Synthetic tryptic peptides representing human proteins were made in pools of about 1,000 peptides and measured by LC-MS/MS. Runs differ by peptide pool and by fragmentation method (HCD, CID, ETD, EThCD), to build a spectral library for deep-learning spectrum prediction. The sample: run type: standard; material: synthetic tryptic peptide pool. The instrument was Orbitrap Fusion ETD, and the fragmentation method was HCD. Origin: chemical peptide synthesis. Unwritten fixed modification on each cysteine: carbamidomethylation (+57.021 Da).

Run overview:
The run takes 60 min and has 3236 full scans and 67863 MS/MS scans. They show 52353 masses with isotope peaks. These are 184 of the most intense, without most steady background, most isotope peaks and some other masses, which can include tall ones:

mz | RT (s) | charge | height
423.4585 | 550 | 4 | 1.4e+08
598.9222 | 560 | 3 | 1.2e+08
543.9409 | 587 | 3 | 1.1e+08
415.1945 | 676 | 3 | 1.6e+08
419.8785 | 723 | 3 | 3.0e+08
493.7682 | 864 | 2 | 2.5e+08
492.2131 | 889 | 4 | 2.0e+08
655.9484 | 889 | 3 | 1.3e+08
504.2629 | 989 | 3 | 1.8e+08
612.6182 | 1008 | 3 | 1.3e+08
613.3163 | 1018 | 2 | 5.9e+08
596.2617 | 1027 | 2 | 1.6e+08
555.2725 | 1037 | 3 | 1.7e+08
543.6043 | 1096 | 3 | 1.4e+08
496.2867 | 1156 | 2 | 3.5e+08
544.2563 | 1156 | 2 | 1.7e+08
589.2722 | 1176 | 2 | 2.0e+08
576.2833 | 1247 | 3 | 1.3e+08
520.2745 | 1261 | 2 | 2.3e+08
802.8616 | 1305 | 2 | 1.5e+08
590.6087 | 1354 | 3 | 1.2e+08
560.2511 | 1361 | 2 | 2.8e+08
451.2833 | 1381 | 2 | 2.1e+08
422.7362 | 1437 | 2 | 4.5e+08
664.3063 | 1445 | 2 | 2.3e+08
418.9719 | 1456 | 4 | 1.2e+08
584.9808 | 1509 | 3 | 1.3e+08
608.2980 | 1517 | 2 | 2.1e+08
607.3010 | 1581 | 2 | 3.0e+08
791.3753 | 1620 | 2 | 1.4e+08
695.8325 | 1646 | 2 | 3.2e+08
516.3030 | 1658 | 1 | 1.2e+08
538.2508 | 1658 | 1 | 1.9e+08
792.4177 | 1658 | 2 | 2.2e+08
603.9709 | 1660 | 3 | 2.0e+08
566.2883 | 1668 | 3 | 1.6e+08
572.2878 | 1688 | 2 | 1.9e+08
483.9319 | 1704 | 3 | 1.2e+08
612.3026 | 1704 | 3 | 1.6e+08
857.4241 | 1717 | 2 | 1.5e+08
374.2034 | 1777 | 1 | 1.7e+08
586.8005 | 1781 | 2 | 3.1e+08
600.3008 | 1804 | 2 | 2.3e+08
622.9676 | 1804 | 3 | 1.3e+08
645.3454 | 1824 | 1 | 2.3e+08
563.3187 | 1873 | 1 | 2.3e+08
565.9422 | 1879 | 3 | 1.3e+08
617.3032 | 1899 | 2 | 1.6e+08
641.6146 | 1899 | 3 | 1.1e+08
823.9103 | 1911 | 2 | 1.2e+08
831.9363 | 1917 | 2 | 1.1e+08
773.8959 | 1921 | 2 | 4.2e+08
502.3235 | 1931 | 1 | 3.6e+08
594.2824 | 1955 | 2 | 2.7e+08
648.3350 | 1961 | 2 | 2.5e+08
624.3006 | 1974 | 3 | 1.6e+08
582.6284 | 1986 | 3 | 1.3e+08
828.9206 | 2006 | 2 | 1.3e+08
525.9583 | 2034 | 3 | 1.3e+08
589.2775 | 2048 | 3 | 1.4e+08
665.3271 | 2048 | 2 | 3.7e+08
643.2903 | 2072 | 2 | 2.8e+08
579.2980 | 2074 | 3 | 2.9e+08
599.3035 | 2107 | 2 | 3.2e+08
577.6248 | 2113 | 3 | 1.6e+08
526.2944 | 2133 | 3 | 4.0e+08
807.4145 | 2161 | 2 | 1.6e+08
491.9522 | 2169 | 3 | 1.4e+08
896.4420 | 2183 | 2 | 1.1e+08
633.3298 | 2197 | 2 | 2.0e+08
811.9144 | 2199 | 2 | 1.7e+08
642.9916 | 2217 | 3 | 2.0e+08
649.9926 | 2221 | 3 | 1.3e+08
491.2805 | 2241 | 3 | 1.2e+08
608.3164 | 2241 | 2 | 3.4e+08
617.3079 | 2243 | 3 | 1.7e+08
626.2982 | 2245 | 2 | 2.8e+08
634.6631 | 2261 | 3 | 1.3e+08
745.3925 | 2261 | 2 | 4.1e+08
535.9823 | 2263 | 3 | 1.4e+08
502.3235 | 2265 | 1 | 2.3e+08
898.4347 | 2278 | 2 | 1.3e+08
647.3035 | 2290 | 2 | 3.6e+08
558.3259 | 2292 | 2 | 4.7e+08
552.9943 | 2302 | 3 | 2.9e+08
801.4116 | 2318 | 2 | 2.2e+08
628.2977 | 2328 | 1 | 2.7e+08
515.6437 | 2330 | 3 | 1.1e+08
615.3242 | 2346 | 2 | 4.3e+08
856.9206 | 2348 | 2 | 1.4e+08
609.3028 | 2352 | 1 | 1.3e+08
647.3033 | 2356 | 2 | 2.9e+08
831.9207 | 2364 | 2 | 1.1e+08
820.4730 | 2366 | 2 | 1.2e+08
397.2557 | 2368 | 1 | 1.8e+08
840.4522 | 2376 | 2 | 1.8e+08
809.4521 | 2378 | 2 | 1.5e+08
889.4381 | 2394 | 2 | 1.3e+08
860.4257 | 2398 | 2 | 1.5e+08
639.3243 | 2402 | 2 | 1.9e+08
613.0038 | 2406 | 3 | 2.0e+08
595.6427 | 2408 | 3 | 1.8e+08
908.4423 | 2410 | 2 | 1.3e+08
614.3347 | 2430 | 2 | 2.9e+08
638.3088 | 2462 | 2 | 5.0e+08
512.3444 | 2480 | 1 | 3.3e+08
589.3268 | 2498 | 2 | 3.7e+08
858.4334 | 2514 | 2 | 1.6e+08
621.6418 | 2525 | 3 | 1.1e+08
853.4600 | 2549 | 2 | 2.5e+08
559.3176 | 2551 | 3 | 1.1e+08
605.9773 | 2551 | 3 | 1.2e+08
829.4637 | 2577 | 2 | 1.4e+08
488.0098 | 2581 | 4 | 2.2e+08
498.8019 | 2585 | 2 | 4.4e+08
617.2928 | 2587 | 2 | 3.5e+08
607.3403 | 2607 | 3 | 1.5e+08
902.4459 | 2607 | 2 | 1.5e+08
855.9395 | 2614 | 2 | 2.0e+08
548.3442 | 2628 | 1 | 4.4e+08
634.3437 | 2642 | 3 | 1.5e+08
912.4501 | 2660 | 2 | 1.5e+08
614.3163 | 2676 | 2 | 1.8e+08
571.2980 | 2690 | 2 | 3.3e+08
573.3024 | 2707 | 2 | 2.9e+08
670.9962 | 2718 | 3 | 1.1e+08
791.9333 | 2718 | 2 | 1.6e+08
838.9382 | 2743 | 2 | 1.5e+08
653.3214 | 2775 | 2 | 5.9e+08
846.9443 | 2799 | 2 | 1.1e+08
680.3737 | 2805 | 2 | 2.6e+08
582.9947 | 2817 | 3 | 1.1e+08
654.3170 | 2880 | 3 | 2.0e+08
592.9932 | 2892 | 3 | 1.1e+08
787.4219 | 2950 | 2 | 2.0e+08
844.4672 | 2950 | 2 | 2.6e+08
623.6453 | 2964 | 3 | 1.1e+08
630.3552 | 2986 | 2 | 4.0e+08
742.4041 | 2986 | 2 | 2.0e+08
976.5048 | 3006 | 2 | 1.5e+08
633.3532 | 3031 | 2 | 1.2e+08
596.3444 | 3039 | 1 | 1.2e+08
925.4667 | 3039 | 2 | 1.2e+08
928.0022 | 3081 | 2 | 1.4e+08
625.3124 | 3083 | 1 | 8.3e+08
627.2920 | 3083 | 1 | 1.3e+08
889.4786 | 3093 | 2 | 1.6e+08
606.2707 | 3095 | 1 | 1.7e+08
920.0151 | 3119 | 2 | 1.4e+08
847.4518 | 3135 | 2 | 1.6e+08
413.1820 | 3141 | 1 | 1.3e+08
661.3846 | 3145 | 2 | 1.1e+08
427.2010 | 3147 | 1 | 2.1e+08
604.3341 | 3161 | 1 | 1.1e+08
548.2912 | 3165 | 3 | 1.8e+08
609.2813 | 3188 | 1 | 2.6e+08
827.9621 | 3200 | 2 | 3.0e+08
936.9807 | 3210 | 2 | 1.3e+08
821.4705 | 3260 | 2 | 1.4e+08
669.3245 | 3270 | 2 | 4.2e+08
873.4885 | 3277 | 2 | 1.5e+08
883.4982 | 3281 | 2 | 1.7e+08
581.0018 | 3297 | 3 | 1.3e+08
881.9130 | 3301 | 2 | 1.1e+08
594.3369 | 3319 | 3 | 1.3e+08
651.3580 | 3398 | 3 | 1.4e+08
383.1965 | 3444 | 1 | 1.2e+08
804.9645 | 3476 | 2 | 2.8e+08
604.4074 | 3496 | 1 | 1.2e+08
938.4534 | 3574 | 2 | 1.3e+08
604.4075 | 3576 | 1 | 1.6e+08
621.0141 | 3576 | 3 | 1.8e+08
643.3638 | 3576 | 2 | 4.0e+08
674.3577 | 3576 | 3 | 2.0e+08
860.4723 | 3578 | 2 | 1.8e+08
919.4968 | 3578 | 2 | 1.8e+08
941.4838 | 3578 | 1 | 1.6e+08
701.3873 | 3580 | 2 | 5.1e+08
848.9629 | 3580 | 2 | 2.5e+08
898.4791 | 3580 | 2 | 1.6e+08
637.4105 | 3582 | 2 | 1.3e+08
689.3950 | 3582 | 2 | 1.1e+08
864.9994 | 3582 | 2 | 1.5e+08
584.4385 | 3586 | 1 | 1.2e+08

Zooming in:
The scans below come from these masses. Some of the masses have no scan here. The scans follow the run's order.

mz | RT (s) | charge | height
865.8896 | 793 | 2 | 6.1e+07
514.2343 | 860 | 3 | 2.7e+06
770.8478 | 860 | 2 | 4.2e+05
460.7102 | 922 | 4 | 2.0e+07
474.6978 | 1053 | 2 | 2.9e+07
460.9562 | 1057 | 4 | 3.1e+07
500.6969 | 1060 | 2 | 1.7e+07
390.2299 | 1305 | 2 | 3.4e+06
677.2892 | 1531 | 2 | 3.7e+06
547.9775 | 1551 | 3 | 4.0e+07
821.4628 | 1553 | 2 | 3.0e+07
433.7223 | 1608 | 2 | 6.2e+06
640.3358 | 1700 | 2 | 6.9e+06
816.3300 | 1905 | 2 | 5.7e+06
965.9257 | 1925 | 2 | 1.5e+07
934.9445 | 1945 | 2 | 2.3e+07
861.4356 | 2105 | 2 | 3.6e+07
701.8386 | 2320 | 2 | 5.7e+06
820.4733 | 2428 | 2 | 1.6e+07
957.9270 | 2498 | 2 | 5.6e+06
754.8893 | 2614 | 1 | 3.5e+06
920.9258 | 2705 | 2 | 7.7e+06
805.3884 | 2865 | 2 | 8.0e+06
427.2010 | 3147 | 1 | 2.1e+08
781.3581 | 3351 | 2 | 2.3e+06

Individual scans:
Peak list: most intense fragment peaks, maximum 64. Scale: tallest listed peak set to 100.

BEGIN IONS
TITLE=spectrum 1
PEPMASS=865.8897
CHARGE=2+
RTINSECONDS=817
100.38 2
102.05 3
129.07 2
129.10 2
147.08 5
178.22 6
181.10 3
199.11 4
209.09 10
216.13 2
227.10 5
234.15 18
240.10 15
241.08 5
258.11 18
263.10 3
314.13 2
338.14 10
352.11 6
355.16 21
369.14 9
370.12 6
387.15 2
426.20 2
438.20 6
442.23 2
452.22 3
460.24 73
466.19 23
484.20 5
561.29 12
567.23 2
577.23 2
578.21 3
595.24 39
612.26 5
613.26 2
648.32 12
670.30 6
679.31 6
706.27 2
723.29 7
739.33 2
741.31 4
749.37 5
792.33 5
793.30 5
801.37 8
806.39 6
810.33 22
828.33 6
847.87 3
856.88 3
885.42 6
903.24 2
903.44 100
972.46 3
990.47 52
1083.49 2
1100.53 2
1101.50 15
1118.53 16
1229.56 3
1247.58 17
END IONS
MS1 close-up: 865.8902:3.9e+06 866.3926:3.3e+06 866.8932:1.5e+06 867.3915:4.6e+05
Fragment annotation:
- y2 +SK, 234.15
- y4 +PE, 460.24
- y5 +T, 561.29
- y6 +S, 648.32
- y7 +T, 749.37
- y8 +G, 806.39
- y9 +P, 903.44
- y9++, 452.22
- y10 +S, 990.47
- y11 +Q, 1118.53
- y12 +E, 1247.58
- y15++ +PEQ, 801.37
- b2 +EP, 227.10
- b4 +EQ, 484.20
- b6 +EQ, 741.31
- b7 +S, 828.33
- y1-H2O, 129.10
- y2-H2O, 216.13
- y4-H2O, 442.23
- y9-H2O, 885.42
- y10-H2O, 972.46
- y11-H2O, 1100.53
- y11-NH3, 1101.50
- y12-H2O, 1229.56
- y13-H2O++, 679.31
- b2-H2O, 209.09
- b3-H2O, 338.14
- b4-H2O, 466.19
- b5-H2O, 595.24
- b6-H2O, 723.29
- b7-H2O, 810.33
- a1, 102.05
- a2, 199.11
- prec-H2O++, 856.88
- internal EQ-H2O, 240.10
- internal EQ, 258.11
- internal PES, 314.13
- internal PEQ, 355.16
- internal EQE-H2O, 369.14
- internal EQE, 387.15
- internal PEQEQ, 612.26
Peptide: EPEQEQSPGTSTPESK
ID confidence: confident, 99%

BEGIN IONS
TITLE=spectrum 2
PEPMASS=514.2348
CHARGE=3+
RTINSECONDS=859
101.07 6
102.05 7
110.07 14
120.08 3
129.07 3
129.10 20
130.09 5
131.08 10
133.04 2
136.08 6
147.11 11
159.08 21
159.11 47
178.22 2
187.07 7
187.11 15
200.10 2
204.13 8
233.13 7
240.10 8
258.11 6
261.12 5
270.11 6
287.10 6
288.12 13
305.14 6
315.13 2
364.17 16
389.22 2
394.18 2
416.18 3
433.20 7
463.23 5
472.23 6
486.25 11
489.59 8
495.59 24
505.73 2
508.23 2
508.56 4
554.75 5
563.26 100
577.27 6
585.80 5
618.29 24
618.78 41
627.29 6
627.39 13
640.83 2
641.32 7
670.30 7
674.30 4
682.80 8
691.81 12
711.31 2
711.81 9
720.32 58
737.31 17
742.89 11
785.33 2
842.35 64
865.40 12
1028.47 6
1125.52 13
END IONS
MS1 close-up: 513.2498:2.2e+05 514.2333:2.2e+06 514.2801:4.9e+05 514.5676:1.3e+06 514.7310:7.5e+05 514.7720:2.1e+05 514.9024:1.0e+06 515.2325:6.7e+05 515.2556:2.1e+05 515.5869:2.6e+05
Fragment annotation:
- y1 +K, 147.11
- y2 +G, 204.13
- y3 +C, 364.17
- y4 +V, 463.23
- y5 +N, 577.27
- y6 +C, 737.31
- y7 +K, 865.40
- y7++, 433.20
- y8 +Y, 1028.47
- y9 +P, 1125.52
- y9++, 563.26
- y10++ +Q, 627.29
- y11++ +E, 691.81
- y12++ +G, 720.32
- b2 +TG, 159.08
- b3 +E, 288.12
- b4 +Q, 416.18
- y1-H2O, 129.10
- y1-NH3, 130.09
- y2-NH3, 187.11
- y9-NH3++, 554.75
- y10-NH3++, 618.78
- y11-H2O++, 682.80
- y12-H2O++, 711.31
- y12-NH3++, 711.81
- b3-H2O, 270.11
- b7-NH3++, 394.18
- a2, 131.08
- prec-H2O+++, 508.23
- prec-NH3+++, 508.56
- internal GE, 187.07
- internal PY-CO, 233.13
- internal EQ-H2O, 240.10
- internal EQ, 258.11
- internal PY, 261.12
- internal GEQ, 315.13
- internal PYK, 389.22
- Imm-Q, 101.07
- Imm-E, 102.05
- Imm-C(cam), 133.04
- Imm-Y, 136.08
Peptide: TGEQPYKCNVCGK
ID confidence: confident, 99%

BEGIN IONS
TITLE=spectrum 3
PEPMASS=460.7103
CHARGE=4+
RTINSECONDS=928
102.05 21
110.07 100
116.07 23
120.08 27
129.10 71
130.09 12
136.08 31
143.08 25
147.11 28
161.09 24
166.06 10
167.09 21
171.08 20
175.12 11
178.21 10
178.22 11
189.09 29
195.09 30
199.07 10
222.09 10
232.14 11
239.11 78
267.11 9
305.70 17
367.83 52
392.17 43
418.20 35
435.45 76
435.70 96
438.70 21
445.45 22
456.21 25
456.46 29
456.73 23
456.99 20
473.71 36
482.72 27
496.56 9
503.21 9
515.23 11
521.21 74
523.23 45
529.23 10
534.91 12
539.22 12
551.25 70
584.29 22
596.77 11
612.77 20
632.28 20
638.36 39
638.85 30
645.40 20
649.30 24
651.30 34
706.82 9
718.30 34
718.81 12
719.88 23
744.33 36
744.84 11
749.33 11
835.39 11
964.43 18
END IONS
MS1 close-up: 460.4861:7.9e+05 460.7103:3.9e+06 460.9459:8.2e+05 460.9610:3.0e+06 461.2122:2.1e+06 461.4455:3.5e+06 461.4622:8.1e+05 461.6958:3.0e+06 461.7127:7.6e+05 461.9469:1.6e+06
Fragment annotation:
- y1 +R, 175.12
- y2 +G, 232.14
- y3 +C, 392.17
- y4 +E, 521.21
- y5 +K, 649.30
- y6 +W, 835.39
- y6++, 418.20
- y7 +E, 964.43
- y7++, 482.72
- y8++ +H, 551.25
- y8+++, 367.83
- y10++ +SL, 651.30
- y12++ +GE, 744.33
- y12+++, 496.56
- y14++++ +HN, 435.45
- b2 +TH, 239.11
- b5 +NGE, 539.22
- b8++ +SLH, 438.70
- y5-NH3, 632.28
- y7-H2O++, 473.71
- y11-H2O++, 706.82
- prec-H2O++++, 456.21
- prec-NH3++++, 456.46
- internal HE, 267.11
- Imm-E, 102.05
- Imm-H, 110.07
- y14++++ isotope, 435.70
Peptide: THNGESLHEWKECGR
ID confidence: confident, 99%

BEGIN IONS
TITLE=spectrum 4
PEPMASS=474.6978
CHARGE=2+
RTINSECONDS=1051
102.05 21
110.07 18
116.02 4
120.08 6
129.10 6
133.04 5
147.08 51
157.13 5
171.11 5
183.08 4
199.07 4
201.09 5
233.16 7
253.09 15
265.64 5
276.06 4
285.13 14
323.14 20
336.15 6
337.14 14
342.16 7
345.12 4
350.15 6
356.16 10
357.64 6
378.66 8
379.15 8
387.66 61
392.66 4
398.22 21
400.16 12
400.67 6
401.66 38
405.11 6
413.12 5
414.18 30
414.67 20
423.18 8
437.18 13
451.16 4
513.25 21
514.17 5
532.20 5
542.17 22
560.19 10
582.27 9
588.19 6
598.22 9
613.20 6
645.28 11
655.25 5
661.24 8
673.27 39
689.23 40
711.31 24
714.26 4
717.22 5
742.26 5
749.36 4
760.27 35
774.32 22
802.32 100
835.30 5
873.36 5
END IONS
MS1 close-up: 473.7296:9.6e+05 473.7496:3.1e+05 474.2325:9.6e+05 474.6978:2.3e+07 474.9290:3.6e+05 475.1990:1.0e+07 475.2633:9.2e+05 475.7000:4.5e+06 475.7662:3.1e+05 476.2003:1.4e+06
Fragment annotation:
- y2 +AG, 147.08
- y7, 835.30
- b3 +IFH, 398.22
- b4 +D, 513.25
- b5 +C, 673.27
- b5++, 337.14
- b6 +E, 802.32
- b6++, 401.66
- b7++ +A, 437.18
- b6-H2O++, 392.66
- a2, 233.16
- a5, 645.28
- a6, 774.32
- internal FHD, 400.16
- internal DCE, 405.11
- internal HDC, 413.12
- internal HDCE, 542.17
- internal FHDC, 560.19
- Imm-E, 102.05
- Imm-H, 110.07
- Imm-F, 120.08
- Imm-C(cam), 133.04
Peptide: IFHDCEAG
ID confidence: leaning, 65%
Could also be: FHDCEAGL - doubtful, 30%
Another sequence also explains some of the peaks.

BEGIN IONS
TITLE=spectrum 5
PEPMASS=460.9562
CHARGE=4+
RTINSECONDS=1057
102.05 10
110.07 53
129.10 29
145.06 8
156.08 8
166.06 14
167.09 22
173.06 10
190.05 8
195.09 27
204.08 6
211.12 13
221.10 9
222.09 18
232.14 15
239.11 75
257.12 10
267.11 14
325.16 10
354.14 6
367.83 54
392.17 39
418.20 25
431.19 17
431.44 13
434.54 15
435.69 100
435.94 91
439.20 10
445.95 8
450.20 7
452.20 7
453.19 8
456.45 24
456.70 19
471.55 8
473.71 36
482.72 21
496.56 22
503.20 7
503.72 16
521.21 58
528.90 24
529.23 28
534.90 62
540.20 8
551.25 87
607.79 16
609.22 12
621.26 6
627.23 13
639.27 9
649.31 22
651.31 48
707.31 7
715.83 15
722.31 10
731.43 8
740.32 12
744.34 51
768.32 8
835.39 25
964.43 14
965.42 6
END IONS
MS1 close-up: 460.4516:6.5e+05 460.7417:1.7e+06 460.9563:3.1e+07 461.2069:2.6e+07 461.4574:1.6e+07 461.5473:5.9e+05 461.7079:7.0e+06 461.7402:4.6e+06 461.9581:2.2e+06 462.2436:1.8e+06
Relative to scan 3, this peptide measures about 0.98 Da heavier. Shared peaks include that scan's y6++, y7, y7++, y8++, y8+++, y10++, y12++ and y12+++. Shifted by that mass, divided by the ion's charge: scan 3's b5 to 540.20, b8++ to 439.20, y14++++ to 435.69.
Fragment annotation:
- y2 +GR, 232.14
- y3 +C, 392.17
- y4 +E, 521.21
- y5 +K, 649.31
- y5++, 325.16
- y6 +W, 835.39
- y6++, 418.20
- y7 +E, 964.43
- y7++, 482.72
- y8++ +H, 551.25
- y8+++, 367.83
- y9++ +L, 607.79
- y10++ +S, 651.31
- y10+++, 434.54
- y11++ +E, 715.83
- y12++ +G, 744.34
- y12+++, 496.56
- y13+++ +N[+0.9840], 534.90
- y14++++ +H, 435.69
- b2 +TH, 239.11
- b3 +N[+0.9840], 354.14
- b5 +GE, 540.20
- b6 +S, 627.23
- b7 +L, 740.32
- b8++ +H, 439.20
- b9++ +E, 503.72
- y4-H2O, 503.20
- y7-H2O++, 473.71
- y11-NH3++, 707.31
- b2-H2O, 221.10
- b6-H2O, 609.22
- b7-H2O, 722.31
- a2, 211.12
- prec-H2O++++, 456.45
- prec-NH3++++, 456.70
- internal N[+0.9840]G-CO, 145.06
- internal N[+0.9840]G, 173.06
- internal HE, 267.11
- internal HEW, 453.19
- Imm-E, 102.05
- Imm-H, 110.07
- y14++++ isotope, 435.94
- y7 isotope, 965.42
Peptide: THN[+0.9840]GESLHEWKECGR
ID confidence: confident, 98%

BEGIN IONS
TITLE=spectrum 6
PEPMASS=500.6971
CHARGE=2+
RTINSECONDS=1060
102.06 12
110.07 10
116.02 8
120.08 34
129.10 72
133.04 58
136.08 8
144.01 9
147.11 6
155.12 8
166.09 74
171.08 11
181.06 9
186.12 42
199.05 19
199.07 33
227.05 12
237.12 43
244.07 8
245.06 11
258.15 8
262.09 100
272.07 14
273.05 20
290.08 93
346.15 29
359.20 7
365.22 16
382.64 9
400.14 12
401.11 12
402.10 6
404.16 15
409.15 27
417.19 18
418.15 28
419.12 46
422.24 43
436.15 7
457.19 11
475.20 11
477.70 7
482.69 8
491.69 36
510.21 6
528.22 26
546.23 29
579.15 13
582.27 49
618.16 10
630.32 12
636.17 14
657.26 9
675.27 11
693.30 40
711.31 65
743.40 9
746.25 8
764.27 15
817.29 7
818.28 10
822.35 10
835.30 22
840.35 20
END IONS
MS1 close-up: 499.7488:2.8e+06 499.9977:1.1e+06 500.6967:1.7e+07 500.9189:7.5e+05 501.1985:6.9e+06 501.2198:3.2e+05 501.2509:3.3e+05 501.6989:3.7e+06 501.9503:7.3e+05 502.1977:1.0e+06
Fragment annotation:
- y1 +F, 166.09
- y2 +A, 237.12
- y3 +K, 365.22
- y4 +G, 422.24
- y5 +C, 582.27
- y6 +E, 711.31
- y7 +E, 840.35
- b2 +CE, 290.08
- b3 +E, 419.12
- b4 +C, 579.15
- b5 +G, 636.17
- b6 +K, 764.27
- b6++, 382.64
- b7 +A, 835.30
- b7++, 418.15
- y6-H2O, 693.30
- y7-H2O, 822.35
- b2-H2O, 272.07
- b3-H2O, 401.11
- b5-H2O, 618.16
- b6-H2O, 746.25
- b7-H2O, 817.29
- b7-NH3, 818.28
- b7-H2O++, 409.15
- a1, 133.04
- a2, 262.09
- prec-H2O++, 491.69
- internal GK, 186.12
- internal CGK, 346.15
- internal CGKA, 417.19
- internal ECGK, 475.20
- Imm-E, 102.06
- Imm-F, 120.08
Peptide: CEECGKAF
ID confidence: confident, 99%

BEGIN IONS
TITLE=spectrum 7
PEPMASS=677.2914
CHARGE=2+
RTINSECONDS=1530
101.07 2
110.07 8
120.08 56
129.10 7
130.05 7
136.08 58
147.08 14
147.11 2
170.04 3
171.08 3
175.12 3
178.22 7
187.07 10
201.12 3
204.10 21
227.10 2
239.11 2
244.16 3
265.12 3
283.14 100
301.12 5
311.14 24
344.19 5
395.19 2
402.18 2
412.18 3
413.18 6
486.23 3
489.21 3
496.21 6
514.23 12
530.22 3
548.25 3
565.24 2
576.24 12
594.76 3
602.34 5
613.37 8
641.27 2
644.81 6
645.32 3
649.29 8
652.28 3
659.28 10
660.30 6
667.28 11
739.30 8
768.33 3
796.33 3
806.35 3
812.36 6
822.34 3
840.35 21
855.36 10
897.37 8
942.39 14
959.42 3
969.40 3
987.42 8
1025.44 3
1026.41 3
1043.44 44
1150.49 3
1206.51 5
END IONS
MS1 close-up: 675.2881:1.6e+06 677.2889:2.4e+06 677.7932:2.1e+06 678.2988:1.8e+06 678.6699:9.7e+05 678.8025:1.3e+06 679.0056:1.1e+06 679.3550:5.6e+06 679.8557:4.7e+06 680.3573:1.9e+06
Fragment annotation:
- y1 +Q, 147.08
- y2 +G, 204.10
- y4 +YY, 530.22
- y5 +H, 667.28
- y6 +T, 768.33
- y7 +S, 855.36
- y8 +S, 942.39
- y9 +T, 1043.44
- y10 +Y, 1206.51
- b2 +FY, 311.14
- b3 +T, 412.18
- b8, 987.42
- b9 +Y, 1150.49
- y1-NH3, 130.05
- y2-NH3, 187.07
- y9-H2O, 1025.44
- y9-NH3, 1026.41
- y10-H2O++, 594.76
- b7-H2O, 806.35
- b8-H2O, 969.40
- a2, 283.14
- a8, 959.42
- internal TH, 239.11
- internal YT, 265.12
- internal HY, 301.12
- internal THY, 402.18
- internal SSTH, 413.18
- internal STHY, 489.21
- internal THYY, 565.24
- Imm-Q, 101.07
- Imm-H, 110.07
- Imm-F, 120.08
- Imm-Y, 136.08
Peptide: FYTSSTHYYGQ
ID confidence: confident, 99%

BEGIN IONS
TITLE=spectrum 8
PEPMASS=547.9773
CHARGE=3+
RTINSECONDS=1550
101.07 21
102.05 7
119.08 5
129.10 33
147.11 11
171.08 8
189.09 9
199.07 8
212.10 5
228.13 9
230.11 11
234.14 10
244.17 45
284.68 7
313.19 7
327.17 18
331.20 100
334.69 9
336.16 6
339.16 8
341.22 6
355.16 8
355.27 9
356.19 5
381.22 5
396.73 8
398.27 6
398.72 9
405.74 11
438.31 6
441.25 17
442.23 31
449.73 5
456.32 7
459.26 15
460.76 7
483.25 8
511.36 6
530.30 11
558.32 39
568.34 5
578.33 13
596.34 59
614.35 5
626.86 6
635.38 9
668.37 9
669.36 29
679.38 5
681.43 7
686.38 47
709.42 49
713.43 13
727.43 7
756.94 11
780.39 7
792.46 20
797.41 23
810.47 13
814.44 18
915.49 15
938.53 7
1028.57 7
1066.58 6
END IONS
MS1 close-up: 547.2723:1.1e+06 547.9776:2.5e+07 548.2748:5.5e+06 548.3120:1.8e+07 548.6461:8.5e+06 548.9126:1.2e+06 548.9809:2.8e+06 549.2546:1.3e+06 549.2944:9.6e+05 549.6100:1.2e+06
Fragment annotation:
- y1 +K, 147.11
- y2 +S, 234.14
- y3 +P, 331.20
- y4 +Q, 459.26
- y5 +V, 558.32
- y6 +Q, 686.38
- y7 +Q, 814.44
- y8 +T, 915.49
- y9 +I, 1028.57
- y11++ +KI, 635.38
- y13++ +GV, 713.43
- y14++ +S, 756.94
- b6, 614.35
- b7 +I, 727.43
- y1-H2O, 129.10
- y3-H2O, 313.19
- y4-H2O, 441.25
- y4-NH3, 442.23
- y6-H2O, 668.37
- y6-NH3, 669.36
- y6-H2O++, 334.69
- y7-NH3, 797.41
- y7-H2O++, 398.72
- y8-NH3++, 449.73
- y11-NH3++, 626.86
- b2-H2O, 199.07
- b4-H2O, 355.16
- b5-H2O, 483.25
- b6-H2O, 596.34
- b7-H2O, 709.42
- b8-H2O, 810.47
- b8-H2O++, 405.74
- b9-H2O, 938.53
- b10-H2O, 1066.58
- a1, 102.05
- a2, 189.09
- internal TQ-H2O, 212.10
- internal QV, 228.13
- internal TQ, 230.11
- internal KII, 355.27
- internal QQV, 356.19
- internal GVKI, 398.27
- internal KIIT, 456.32
- Imm-Q, 101.07
Peptide: ESGVKIITQQVQPSK
ID confidence: confident, 99%

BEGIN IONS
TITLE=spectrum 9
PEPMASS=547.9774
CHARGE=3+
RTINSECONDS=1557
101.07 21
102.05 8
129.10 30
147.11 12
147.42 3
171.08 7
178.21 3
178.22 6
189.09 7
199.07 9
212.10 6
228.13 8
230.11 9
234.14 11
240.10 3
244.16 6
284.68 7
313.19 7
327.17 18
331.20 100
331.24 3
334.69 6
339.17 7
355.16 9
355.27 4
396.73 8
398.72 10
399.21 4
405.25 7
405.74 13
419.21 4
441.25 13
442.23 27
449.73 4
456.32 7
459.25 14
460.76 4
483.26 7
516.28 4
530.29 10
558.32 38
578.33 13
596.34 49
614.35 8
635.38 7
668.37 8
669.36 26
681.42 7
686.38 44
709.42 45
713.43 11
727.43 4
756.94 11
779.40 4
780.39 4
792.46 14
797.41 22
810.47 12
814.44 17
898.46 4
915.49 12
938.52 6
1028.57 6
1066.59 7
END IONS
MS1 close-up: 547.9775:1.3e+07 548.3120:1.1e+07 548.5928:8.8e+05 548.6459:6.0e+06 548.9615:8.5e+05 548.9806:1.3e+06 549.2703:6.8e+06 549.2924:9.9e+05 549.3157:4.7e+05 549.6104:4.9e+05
The same precursor as scan 8 and at about the same time. Shared peaks include scan 8's y5, y6, y7, y8, y9, y11++, y13++ and y14++.
Fragment annotation:
- y1 +K, 147.11
- y2 +S, 234.14
- y3 +P, 331.20
- y4 +Q, 459.25
- y5 +V, 558.32
- y6 +Q, 686.38
- y7 +Q, 814.44
- y8 +T, 915.49
- y9 +I, 1028.57
- y11++ +KI, 635.38
- y13++ +GV, 713.43
- y14++ +S, 756.94
- b6, 614.35
- b7 +I, 727.43
- y1-H2O, 129.10
- y3-H2O, 313.19
- y4-H2O, 441.25
- y4-NH3, 442.23
- y6-H2O, 668.37
- y6-NH3, 669.36
- y6-H2O++, 334.69
- y7-NH3, 797.41
- y7-H2O++, 398.72
- y7-NH3++, 399.21
- y8-NH3, 898.46
- y8-NH3++, 449.73
- b2-H2O, 199.07
- b4-H2O, 355.16
- b5-H2O, 483.26
- b6-H2O, 596.34
- b7-H2O, 709.42
- b8-H2O, 810.47
- b8-H2O++, 405.74
- b9-H2O, 938.52
- b10-H2O, 1066.59
- a1, 102.05
- a2, 189.09
- internal TQ-H2O, 212.10
- internal QV, 228.13
- internal TQ, 230.11
- internal KII, 355.27
- internal KIIT, 456.32
- Imm-Q, 101.07
Peptide: ESGVKIITQQVQPSK
ID confidence: confident, 99%

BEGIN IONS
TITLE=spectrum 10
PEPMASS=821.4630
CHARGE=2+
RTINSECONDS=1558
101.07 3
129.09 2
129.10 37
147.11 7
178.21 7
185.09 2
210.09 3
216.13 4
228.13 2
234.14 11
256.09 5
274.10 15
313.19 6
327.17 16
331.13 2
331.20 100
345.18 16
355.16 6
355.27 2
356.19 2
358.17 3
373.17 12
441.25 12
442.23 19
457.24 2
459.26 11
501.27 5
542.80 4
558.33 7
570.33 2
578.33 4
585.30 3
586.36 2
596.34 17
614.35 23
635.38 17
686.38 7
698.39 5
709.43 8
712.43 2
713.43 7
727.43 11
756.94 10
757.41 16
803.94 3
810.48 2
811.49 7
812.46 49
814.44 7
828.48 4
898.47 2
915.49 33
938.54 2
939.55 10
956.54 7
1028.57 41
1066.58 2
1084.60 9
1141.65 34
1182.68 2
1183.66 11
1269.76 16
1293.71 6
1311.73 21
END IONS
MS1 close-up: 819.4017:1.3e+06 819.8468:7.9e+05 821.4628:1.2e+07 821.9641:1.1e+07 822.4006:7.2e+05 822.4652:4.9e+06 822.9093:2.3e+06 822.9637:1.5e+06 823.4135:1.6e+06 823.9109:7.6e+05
Same neutral mass as scan 9, at another charge and at about the same time. Recurring here: that scan's y5, y6, y7, y8, y9, y11++, y13++ and y14++.
Fragment annotation:
- y1 +K, 147.11
- y2 +S, 234.14
- y3 +P, 331.20
- y4 +Q, 459.26
- y5 +V, 558.33
- y6 +Q, 686.38
- y7 +Q, 814.44
- y8 +T, 915.49
- y9 +I, 1028.57
- y10 +I, 1141.65
- y11 +K, 1269.76
- y11++, 635.38
- y13++ +GV, 713.43
- y14++ +S, 756.94
- b3 +ESG, 274.10
- b4 +V, 373.17
- b5 +K, 501.27
- b6 +I, 614.35
- b7 +I, 727.43
- b8 +T, 828.48
- b9 +Q, 956.54
- b10 +Q, 1084.60
- b10++, 542.80
- b11 +V, 1183.66
- b12 +Q, 1311.73
- y1-H2O, 129.10
- y2-H2O, 216.13
- y3-H2O, 313.19
- y4-H2O, 441.25
- y4-NH3, 442.23
- y8-NH3, 898.47
- b3-H2O, 256.09
- b4-H2O, 355.16
- b6-H2O, 596.34
- b7-H2O, 709.43
- b8-H2O, 810.48
- b10-H2O, 1066.58
- b12-H2O, 1293.71
- a4, 345.18
- a6, 586.36
- prec-H2O++, 812.46
- internal PS, 185.09
- internal QV, 228.13
- internal KII, 355.27
- internal QQV, 356.19
- internal TQQ, 358.17
- internal TQQV, 457.24
- Imm-Q, 101.07
Peptide: ESGVKIITQQVQPSK
ID confidence: confident, 99%

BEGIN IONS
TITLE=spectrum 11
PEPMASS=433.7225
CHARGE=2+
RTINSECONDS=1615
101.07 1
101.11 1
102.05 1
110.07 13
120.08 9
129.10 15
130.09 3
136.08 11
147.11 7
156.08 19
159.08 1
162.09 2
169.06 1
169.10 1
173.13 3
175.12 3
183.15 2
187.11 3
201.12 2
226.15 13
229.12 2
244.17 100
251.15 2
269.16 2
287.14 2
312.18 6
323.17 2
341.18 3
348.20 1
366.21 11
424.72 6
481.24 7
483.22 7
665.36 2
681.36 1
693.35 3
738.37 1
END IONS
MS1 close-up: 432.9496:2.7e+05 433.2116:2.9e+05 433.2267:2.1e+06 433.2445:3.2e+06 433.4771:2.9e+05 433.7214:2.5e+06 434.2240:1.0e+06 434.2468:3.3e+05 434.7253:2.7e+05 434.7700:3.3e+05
Fragment annotation:
- y1 +H, 156.08
- y2 +L, 269.16
- y3 +P, 366.21
- y4 +D, 481.24
- y6 +SL, 681.36
- y6++, 341.18
- y7 +G, 738.37
- y2-H2O, 251.15
- y3-H2O, 348.20
- b2-NH3, 169.06
- b5-H2O, 483.22
- b7-H2O, 693.35
- a1, 101.07
- prec-H2O++, 424.72
- Imm-H, 110.07
Peptide: QGSLDPLH
ID confidence: confident, 99%

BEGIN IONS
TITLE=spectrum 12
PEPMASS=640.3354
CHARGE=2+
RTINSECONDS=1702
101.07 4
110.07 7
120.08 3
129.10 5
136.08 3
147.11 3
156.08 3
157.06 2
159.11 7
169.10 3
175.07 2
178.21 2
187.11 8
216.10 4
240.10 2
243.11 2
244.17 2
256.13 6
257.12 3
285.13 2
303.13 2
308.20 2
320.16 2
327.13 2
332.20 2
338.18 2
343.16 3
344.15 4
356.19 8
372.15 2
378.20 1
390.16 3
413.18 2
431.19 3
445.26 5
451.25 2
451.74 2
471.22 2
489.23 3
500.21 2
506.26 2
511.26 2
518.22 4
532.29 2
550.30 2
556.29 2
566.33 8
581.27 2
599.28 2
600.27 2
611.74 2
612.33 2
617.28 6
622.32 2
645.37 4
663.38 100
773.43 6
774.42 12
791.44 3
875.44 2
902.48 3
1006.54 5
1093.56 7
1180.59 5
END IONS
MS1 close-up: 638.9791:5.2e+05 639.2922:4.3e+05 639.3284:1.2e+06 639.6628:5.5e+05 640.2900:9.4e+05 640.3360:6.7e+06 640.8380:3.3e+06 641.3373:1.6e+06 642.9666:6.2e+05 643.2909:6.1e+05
Fragment annotation:
- y3 +HSL, 356.19
- y5 +PL, 566.33
- y6 +P, 663.38
- y6++, 332.20
- y7 +Q, 791.44
- y9 +SQ, 1006.54
- y10 +S, 1093.56
- y11 +S, 1180.59
- b2 +VS, 187.11
- b5 +SSQ, 489.23
- b6 +Q, 617.28
- y3-H2O, 338.18
- y6-H2O, 645.37
- y7-H2O, 773.43
- y7-NH3, 774.42
- y8-NH3, 902.48
- y8-H2O++, 451.25
- y8-NH3++, 451.74
- b2-H2O, 169.10
- b3-H2O, 256.13
- b4-H2O, 343.16
- b5-H2O, 471.22
- b6-H2O, 599.28
- b6-NH3, 600.27
- a2, 159.11
- internal SS-H2O, 157.06
- internal SS, 175.07
- internal SQ, 216.10
- internal QQ, 257.12
- internal SSQ, 303.13
- internal PPL, 308.20
- internal SQQ, 344.15
- internal SSSQ, 390.16
- internal SSQQ, 431.19
- internal PPLH, 445.26
- internal PPLHS, 532.29
- Imm-Q, 101.07
- Imm-H, 110.07
Peptide: VSSSQQPPLHSL
ID confidence: confident, 99%

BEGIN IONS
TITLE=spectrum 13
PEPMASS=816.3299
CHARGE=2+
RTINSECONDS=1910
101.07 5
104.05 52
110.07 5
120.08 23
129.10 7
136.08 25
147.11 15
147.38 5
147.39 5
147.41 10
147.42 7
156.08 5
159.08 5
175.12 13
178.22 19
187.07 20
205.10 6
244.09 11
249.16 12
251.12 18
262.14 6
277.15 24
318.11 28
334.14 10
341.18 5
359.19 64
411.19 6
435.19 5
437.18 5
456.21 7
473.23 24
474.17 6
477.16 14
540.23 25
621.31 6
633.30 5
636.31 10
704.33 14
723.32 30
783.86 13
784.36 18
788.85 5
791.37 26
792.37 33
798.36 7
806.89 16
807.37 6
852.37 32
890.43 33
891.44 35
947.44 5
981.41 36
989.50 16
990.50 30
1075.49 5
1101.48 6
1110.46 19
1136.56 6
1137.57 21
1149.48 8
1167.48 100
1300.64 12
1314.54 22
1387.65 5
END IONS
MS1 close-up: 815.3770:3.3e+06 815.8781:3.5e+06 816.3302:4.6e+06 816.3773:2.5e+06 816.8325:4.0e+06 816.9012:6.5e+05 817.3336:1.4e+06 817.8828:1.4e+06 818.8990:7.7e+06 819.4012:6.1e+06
Fragment annotation:
- y1 +K, 147.11
- y2 +D, 262.14
- y3 +P, 359.19
- y4 +N, 473.23
- y5 +Y, 636.31
- y6 +S, 723.32
- y7 +E, 852.37
- y8 +E, 981.41
- y9 +E, 1110.46
- y10 +G, 1167.48
- y11 +F, 1314.54
- b2 +AD, 187.07
- b3 +M, 318.11
- y1-H2O, 129.10
- y3-H2O, 341.18
- y4-NH3, 456.21
- y10-H2O, 1149.48
- a2, 159.08
- internal FG, 205.10
- internal FGE, 334.14
- Imm-M, 104.05
- Imm-F, 120.08
- Imm-Y, 136.08
Peptide: ADMFGEEESYNPDK
ID confidence: confident, 99%

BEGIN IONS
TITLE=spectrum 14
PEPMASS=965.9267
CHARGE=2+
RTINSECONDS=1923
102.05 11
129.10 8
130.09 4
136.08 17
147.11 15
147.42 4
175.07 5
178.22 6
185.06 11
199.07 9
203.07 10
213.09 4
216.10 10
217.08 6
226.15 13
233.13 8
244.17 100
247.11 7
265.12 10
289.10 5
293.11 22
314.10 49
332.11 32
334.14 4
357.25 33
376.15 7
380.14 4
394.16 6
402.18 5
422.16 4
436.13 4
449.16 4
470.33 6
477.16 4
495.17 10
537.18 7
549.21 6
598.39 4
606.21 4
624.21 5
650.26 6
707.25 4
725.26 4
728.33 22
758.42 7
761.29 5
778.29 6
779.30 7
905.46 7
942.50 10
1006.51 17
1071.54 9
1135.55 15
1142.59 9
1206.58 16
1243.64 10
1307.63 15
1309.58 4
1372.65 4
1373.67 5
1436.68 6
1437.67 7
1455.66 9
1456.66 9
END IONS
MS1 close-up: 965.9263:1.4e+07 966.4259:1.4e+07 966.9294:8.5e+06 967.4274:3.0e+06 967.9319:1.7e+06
Fragment annotation:
- y1 +K, 147.11
- y2 +P, 244.17
- y3 +L, 357.25
- y4 +I, 470.33
- y5 +Q, 598.39
- y6 +C, 758.42
- y7 +M[+15.9949], 905.46
- y8 +T, 1006.51
- y9 +E, 1135.55
- y10 +A, 1206.58
- y11 +T, 1307.63
- y12 +E, 1436.68
- b2 +DS, 203.07
- b3 +E, 332.11
- b4 +Y, 495.17
- b5 +E, 624.21
- b6 +T, 725.26
- y1-H2O, 129.10
- y1-NH3, 130.09
- y2-H2O, 226.15
- y8-CH4SO, 942.50
- y9-CH4SO, 1071.54
- y10-CH4SO, 1142.59
- y11-CH4SO, 1243.64
- b2-H2O, 185.06
- b3-H2O, 314.10
- b4-H2O, 477.16
- b5-H2O, 606.21
- b6-H2O, 707.25
- b7-H2O, 778.29
- a2, 175.07
- internal SE-H2O, 199.07
- internal SE, 217.08
- internal EY-CO, 265.12
- internal CQ, 289.10
- internal EY, 293.11
- internal YET-H2O, 376.15
- internal SEY, 380.14
- internal YET, 394.16
- internal CQI, 402.18
- internal EYE, 422.16
- internal M[+15.9949]CQ, 436.13
- internal AETM[+15.9949], 449.16
- internal TM[+15.9949]CQ, 537.18
- internal M[+15.9949]CQI, 549.21
- Imm-E, 102.05
- Imm-Y, 136.08
- y12 isotope, 1437.67
Peptide: DSEYETAETM[+15.9949]CQILPK
ID confidence: confident, 99%

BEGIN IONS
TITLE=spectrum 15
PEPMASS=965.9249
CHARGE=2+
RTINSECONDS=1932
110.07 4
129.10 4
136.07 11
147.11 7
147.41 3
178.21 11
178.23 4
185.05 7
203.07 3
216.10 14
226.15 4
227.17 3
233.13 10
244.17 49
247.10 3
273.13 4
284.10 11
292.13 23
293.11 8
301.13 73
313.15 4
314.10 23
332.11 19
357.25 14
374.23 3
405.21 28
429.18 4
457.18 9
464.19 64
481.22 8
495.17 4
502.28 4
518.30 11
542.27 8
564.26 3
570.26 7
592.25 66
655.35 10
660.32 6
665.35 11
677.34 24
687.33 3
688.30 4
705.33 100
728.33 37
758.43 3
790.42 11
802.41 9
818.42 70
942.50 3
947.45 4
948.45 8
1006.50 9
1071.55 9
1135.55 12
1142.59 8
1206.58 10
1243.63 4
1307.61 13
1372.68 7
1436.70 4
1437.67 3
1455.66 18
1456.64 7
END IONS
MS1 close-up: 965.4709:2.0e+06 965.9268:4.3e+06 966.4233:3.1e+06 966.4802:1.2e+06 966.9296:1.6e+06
The same precursor as scan 14 and at about the same time. The peaks in common include that scan's y2, y3, y6, y8, y9, y10, y11 and y12.
Fragment annotation:
- y1 +K, 147.11
- y2 +P, 244.17
- y3 +L, 357.25
- y6 +CQI, 758.43
- y8 +TM[+15.9949], 1006.50
- y9 +E, 1135.55
- y10 +A, 1206.58
- y11 +T, 1307.61
- y12 +E, 1436.70
- b2 +DS, 203.07
- b3 +E, 332.11
- b4 +Y, 495.17
- y1-H2O, 129.10
- y2-H2O, 226.15
- y8-CH4SO, 942.50
- y9-CH4SO, 1071.55
- y10-CH4SO, 1142.59
- y11-CH4SO, 1243.63
- y12-CH4SO, 1372.68
- b2-H2O, 185.05
- b3-H2O, 314.10
- Imm-Y, 136.07
Peptide: DSEYETAETM[+15.9949]CQILPK
ID confidence: confident, 99%

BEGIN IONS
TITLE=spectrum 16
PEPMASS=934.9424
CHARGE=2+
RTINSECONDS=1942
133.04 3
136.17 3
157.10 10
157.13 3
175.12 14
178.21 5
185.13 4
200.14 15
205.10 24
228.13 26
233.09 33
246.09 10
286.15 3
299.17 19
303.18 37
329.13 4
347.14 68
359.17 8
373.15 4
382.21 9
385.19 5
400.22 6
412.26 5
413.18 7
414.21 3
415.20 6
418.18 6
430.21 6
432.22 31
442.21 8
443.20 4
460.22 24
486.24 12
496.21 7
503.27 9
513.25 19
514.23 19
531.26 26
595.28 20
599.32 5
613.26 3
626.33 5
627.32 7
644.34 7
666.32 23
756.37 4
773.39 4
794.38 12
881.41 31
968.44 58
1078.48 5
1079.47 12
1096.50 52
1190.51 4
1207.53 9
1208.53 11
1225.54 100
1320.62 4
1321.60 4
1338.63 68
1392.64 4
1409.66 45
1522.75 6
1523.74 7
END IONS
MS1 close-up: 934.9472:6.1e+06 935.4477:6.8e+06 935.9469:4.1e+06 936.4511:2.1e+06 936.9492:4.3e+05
Fragment annotation:
- y1 +R, 175.12
- y2 +Q, 303.18
- y3 +E, 432.22
- y4 +Y, 595.28
- y5 +A, 666.32
- y6 +Q, 794.38
- y7 +S, 881.41
- y8 +S, 968.44
- y9 +Q, 1096.50
- y10 +E, 1225.54
- y11 +I, 1338.63
- y12 +A, 1409.66
- y13 +L, 1522.75
- b2 +TM, 233.09
- b3 +N, 347.14
- b4 +L, 460.22
- b5 +A, 531.26
- b6 +I, 644.34
- b7 +E, 773.39
- y2-NH3, 286.15
- y3-H2O, 414.21
- y9-NH3, 1079.47
- y10-H2O, 1207.53
- y11-H2O, 1320.62
- y11-NH3, 1321.60
- y12-NH3, 1392.64
- b3-H2O, 329.13
- b4-H2O, 442.21
- b5-H2O, 513.25
- b5-NH3, 514.23
- b6-H2O, 626.33
- b6-NH3, 627.32
- b7-NH3, 756.37
- a2, 205.10
- a5, 503.27
- internal LA-CO, 157.13
- internal LA, 185.13
- internal NL-CO, 200.14
- internal NL, 228.13
- internal MN, 246.09
- internal NLA, 299.17
- internal MNL, 359.17
- internal NLAI, 412.26
- internal MNLA, 430.21
- y10-H2O isotope, 1208.53
- y13 isotope, 1523.74
Peptide: TMNLAIEQSSQAYEQR
ID confidence: confident, 99%

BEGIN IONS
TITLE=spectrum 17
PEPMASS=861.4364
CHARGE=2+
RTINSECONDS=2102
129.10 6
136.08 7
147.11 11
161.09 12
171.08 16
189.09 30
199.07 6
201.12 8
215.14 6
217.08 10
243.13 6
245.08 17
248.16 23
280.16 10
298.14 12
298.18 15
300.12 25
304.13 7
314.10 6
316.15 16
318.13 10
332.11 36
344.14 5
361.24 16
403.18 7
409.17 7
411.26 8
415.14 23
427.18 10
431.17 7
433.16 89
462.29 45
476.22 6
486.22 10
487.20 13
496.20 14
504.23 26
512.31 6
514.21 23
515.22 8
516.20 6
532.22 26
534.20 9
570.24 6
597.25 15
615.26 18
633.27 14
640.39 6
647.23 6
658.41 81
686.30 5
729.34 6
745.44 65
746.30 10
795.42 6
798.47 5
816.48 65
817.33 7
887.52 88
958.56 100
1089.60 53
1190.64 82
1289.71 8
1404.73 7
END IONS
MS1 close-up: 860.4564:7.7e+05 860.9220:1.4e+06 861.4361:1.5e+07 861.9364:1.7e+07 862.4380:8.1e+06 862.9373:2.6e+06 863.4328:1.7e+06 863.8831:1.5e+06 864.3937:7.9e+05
Fragment annotation:
- y1 +K, 147.11
- y2 +T, 248.16
- y3 +L, 361.24
- y4 +T, 462.29
- y6 +PV, 658.41
- y7 +S, 745.44
- y8 +A, 816.48
- y9 +A, 887.52
- y10 +A, 958.56
- y11 +M, 1089.60
- y12 +T, 1190.64
- y13 +V, 1289.71
- y14 +D, 1404.73
- b2 +TS, 189.09
- b3 +E, 318.13
- b4 +D, 433.16
- b5 +V, 532.22
- b6 +T, 633.27
- y1-H2O, 129.10
- y8-H2O, 798.47
- b2-H2O, 171.08
- b3-H2O, 300.12
- b4-H2O, 415.14
- b5-H2O, 514.21
- b6-H2O, 615.26
- b7-H2O, 746.30
- b8-H2O, 817.33
- a2, 161.09
- a5, 504.23
- internal SE-H2O, 199.07
- internal VT, 201.12
- internal TL, 215.14
- internal SE, 217.08
- internal ED, 245.08
- internal PVT-H2O, 280.16
- internal DVT-H2O, 298.14
- internal PVT, 298.18
- internal TMA, 304.13
- internal SED-H2O, 314.10
- internal DVT, 316.15
- internal SED, 332.11
- internal EDV, 344.14
- internal PVTL, 411.26
- internal SEDV, 431.17
- internal PVTLT, 512.31
- b5-H2O isotope, 515.22
Peptide: TSEDVTMAAASPVTLTK
ID confidence: confident, 99%

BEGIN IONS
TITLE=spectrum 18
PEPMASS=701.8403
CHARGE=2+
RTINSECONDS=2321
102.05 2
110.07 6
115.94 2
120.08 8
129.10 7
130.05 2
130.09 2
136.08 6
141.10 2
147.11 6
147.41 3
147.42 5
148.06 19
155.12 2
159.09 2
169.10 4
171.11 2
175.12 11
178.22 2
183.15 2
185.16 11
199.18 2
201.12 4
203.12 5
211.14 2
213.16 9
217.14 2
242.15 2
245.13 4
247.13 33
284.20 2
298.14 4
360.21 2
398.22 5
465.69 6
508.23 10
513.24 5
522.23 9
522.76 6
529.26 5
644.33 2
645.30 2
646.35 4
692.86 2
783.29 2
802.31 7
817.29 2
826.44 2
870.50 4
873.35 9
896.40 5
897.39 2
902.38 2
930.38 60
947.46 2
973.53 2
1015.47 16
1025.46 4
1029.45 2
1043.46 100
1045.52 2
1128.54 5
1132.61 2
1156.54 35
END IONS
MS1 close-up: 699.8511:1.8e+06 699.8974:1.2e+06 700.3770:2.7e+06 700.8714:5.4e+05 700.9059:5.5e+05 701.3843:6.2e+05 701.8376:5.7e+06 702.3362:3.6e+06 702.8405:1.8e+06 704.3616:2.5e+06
Fragment annotation:
- y1 +E, 148.06
- y2 +V, 247.13
- y3 +L, 360.21
- y11++, 645.30
- b3 +IFH, 398.22
- b4 +D, 513.24
- b6 +CE, 802.31
- b7 +A, 873.35
- b8 +G, 930.38
- b8++, 465.69
- b9 +L, 1043.46
- b9++, 522.23
- b10 +L, 1156.54
- y1-H2O, 130.05
- b9-H2O, 1025.46
- a8, 902.38
- a9, 1015.47
- a10, 1128.54
- internal GL, 171.11
- internal LV-CO, 185.16
- internal LV, 213.16
- internal AGL, 242.15
- internal GLL, 284.20
- Imm-E, 102.05
- Imm-H, 110.07
- Imm-F, 120.08
Peptide: IFHDCEAGLLVE
ID confidence: confident, 99%

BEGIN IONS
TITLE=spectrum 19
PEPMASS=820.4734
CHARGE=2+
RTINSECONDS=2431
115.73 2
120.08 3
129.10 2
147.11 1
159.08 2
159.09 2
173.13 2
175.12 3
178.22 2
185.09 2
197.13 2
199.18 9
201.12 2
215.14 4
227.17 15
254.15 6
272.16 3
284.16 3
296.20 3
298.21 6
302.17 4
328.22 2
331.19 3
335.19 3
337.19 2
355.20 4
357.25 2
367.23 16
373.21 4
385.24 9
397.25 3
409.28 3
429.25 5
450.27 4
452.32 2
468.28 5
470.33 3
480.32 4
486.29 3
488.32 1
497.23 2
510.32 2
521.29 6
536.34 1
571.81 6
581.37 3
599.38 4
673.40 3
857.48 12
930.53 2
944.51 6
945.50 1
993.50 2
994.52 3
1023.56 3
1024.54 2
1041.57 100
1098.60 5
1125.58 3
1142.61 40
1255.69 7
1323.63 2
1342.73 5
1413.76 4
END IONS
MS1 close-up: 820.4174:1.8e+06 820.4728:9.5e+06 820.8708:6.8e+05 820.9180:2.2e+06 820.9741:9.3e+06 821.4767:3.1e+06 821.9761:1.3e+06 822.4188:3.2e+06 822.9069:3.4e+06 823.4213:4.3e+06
Fragment annotation:
- y1 +R, 175.12
- y4 +SII, 488.32
- y6 +GQ, 673.40
- y8 +PS, 857.48
- y8++, 429.25
- y9 +S, 944.51
- y10 +P, 1041.57
- y10++, 521.29
- y11 +T, 1142.61
- y11++, 571.81
- y12 +I, 1255.69
- y13 +S, 1342.73
- y14 +A, 1413.76
- b2 +LL, 227.17
- b3 +A, 298.21
- b4 +S, 385.24
- b6 +IT, 599.38
- y10-H2O, 1023.56
- y11-NH3, 1125.58
- b4-H2O, 367.23
- b5-H2O, 480.32
- b6-H2O, 581.37
- a2, 199.18
- a4, 357.25
- internal AS, 159.08
- internal SI-CO, 173.13
- internal PS, 185.09
- internal IT-H2O, 197.13
- internal SI, 201.12
- internal IT, 215.14
- internal LAS-H2O, 254.15
- internal LAS, 272.16
- internal SIT-H2O, 284.16
- internal SIT, 302.17
- internal ASIT, 373.21
Peptide: LLASITPSPSGQSIIR
ID confidence: confident, 99%

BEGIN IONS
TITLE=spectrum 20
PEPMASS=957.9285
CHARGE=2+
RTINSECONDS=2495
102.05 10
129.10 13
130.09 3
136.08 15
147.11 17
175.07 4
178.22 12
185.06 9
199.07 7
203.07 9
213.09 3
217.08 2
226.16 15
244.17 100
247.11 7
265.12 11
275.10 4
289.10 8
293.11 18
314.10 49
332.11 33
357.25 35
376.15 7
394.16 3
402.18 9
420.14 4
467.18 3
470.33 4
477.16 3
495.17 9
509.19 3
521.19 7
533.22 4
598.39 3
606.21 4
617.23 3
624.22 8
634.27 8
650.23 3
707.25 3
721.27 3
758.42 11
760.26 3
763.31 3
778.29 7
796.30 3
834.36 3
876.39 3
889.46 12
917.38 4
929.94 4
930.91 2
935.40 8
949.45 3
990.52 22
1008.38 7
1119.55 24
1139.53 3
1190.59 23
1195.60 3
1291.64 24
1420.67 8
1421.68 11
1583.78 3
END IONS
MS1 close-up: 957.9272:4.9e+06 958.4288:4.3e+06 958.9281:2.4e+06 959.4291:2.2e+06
Compared with scan 15, the neutral mass is about 15.99 Da lighter. Recurring here: scan 15's b2, b3, b4, y1, y2, y3 and y6. Moved by the same mass: scan 15's y8 to 990.52, y9 to 1119.55, y10 to 1190.59, y11 to 1291.64, y12 to 1420.67.
Fragment annotation:
- y1 +K, 147.11
- y2 +P, 244.17
- y3 +L, 357.25
- y4 +I, 470.33
- y5 +Q, 598.39
- y6 +C, 758.42
- y7 +M, 889.46
- y8 +T, 990.52
- y9 +E, 1119.55
- y10 +A, 1190.59
- y11 +T, 1291.64
- y12 +E, 1420.67
- b2 +DS, 203.07
- b3 +E, 332.11
- b4 +Y, 495.17
- b5 +E, 624.22
- b7 +TA, 796.30
- y1-H2O, 129.10
- y1-NH3, 130.09
- y2-H2O, 226.16
- b2-H2O, 185.06
- b3-H2O, 314.10
- b4-H2O, 477.16
- b5-H2O, 606.21
- b6-H2O, 707.25
- b7-H2O, 778.29
- b9-H2O, 1008.38
- a2, 175.07
- a4, 467.18
- internal SE-H2O, 199.07
- internal SE, 217.08
- internal EY-CO, 265.12
- internal EY-H2O, 275.10
- internal CQ, 289.10
- internal EY, 293.11
- internal YET-H2O, 376.15
- internal YET, 394.16
- internal CQI, 402.18
- internal MCQ, 420.14
- internal SEYE, 509.19
- internal TMCQ, 521.19
- internal MCQI, 533.22
- Imm-E, 102.05
- Imm-Y, 136.08
- y12 isotope, 1421.68
Peptide: DSEYETAETMCQILPK
ID confidence: confident, 99%

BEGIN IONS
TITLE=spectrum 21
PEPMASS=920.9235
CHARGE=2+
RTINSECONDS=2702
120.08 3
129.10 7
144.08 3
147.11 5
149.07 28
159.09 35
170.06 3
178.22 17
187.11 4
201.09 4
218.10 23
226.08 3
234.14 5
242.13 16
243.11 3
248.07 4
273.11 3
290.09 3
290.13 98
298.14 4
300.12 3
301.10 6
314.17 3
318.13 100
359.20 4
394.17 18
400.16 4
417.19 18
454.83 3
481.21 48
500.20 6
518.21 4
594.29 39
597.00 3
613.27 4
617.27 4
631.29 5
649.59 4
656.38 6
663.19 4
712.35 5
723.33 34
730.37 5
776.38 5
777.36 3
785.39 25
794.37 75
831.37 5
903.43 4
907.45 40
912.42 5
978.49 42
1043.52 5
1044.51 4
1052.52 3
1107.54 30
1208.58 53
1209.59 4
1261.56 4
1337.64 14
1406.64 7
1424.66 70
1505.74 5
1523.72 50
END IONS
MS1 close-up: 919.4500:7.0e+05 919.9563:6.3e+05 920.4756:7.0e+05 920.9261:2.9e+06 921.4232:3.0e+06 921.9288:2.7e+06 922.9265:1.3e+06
Fragment annotation:
- y1 +K, 147.11
- y2 +S, 234.14
- y3 +C, 394.17
- y4 +S, 481.21
- y5 +L, 594.29
- y6 +E, 723.33
- y7 +A, 794.37
- y8 +I, 907.45
- y9 +A, 978.49
- y10 +E, 1107.54
- y11 +T, 1208.58
- y12 +E, 1337.64
- y13 +S, 1424.66
- y14 +V, 1523.72
- b2 +WM, 318.13
- b3 +V, 417.19
- y1-H2O, 129.10
- y13-H2O, 1406.64
- b2-H2O, 300.12
- a2, 290.13
- prec-NH3++, 912.42
- internal VS, 187.11
- internal EA, 201.09
- internal SC, 248.07
- internal EAI, 314.17
- Imm-W, 159.09
- y11 isotope, 1209.59
Peptide: WMVSETEAIAELSCSK
ID confidence: confident, 99%

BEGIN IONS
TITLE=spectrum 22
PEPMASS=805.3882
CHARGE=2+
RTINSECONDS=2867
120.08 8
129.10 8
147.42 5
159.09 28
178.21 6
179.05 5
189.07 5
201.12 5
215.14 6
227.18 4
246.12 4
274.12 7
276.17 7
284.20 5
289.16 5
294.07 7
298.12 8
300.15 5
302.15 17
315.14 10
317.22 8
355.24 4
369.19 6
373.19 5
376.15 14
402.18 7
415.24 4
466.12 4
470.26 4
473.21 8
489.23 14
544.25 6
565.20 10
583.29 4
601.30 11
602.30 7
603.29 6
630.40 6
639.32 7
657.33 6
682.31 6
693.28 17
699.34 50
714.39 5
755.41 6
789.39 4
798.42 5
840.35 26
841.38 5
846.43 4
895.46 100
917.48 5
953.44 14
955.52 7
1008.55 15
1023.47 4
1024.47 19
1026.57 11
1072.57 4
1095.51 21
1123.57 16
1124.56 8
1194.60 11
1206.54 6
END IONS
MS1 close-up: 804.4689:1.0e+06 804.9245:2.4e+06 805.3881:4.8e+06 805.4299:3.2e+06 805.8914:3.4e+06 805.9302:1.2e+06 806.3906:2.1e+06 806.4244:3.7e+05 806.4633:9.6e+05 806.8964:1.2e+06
Fragment annotation:
- y1 +C, 179.05
- y2 +D, 294.07
- y4 +GD, 466.12
- y5 +V, 565.20
- y6 +K, 693.28
- y7 +F, 840.35
- y8 +I, 953.44
- y9 +A, 1024.47
- y10 +A, 1095.51
- b2 +IS, 201.12
- b6, 657.33
- b8 +IF, 917.48
- y11-NH3, 1206.54
- y11-H2O++, 603.29
- b3-H2O, 369.19
- b6-H2O, 639.32
- internal SWQ, 402.18
- internal SWQA, 473.21
- Imm-F, 120.08
- Imm-W, 159.09
Peptide: ISWQAAIFKVGDDC
ID confidence: confident, 99%

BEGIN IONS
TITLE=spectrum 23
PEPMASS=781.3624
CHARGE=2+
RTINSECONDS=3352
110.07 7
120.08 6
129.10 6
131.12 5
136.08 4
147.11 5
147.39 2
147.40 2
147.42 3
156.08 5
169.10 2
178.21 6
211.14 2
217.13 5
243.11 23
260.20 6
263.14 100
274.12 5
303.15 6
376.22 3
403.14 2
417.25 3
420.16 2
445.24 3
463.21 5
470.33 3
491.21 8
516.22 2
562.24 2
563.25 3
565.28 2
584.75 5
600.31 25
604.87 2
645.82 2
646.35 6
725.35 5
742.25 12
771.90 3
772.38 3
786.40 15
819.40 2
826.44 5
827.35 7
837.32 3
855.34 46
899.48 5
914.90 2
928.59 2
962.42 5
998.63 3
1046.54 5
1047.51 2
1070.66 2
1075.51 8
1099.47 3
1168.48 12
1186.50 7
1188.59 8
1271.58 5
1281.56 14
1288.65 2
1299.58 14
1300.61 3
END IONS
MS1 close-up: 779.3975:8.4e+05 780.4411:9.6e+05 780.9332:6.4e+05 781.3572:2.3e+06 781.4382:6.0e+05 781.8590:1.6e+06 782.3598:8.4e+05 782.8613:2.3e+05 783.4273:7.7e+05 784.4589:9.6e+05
Fragment annotation:
- y2 +PF, 263.14
- y3 +L, 376.22
- y10, 1188.59
- b7, 742.25
- b8 +L, 855.34
- b10 +PF, 1099.47
- b11 +S, 1186.50
- b12 +L, 1299.58
- y4-H2O, 445.24
- b8-H2O, 837.32
- b11-H2O, 1168.48
- b11-H2O++, 584.75
- b12-H2O, 1281.56
- a8, 827.35
- a12, 1271.58
- internal LP, 211.14
- Imm-H, 110.07
- Imm-F, 120.08
Peptide: DGNSACHLPFSLPF
ID confidence: fairly confident, 90%

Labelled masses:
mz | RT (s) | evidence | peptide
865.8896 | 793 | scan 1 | EPEQEQSPGTSTPESK
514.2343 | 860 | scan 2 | TGEQPYKCNVCGK
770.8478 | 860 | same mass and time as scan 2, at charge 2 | TGEQPYKCNVCGK
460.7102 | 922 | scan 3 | THNGESLHEWKECGR
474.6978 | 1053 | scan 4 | IFHDCEAG (uncertain)
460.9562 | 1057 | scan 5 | THN[+0.9840]GESLHEWKECGR
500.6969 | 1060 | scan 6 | CEECGKAF
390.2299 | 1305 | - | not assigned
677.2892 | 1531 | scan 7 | FYTSSTHYYGQ
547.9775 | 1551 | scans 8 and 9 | ESGVKIITQQVQPSK
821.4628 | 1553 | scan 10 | ESGVKIITQQVQPSK
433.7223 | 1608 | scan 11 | QGSLDPLH
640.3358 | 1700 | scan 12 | VSSSQQPPLHSL
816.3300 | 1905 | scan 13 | ADMFGEEESYNPDK
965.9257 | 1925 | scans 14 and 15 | DSEYETAETM[+15.9949]CQILPK
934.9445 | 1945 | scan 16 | TMNLAIEQSSQAYEQR
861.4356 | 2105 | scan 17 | TSEDVTMAAASPVTLTK
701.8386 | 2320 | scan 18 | IFHDCEAGLLVE
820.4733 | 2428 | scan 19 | LLASITPSPSGQSIIR
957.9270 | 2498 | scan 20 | DSEYETAETMCQILPK
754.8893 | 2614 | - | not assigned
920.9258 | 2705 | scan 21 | WMVSETEAIAELSCSK
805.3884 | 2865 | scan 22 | ISWQAAIFKVGDDC
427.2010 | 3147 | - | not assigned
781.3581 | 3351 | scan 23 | DGNSACHLPFSLPF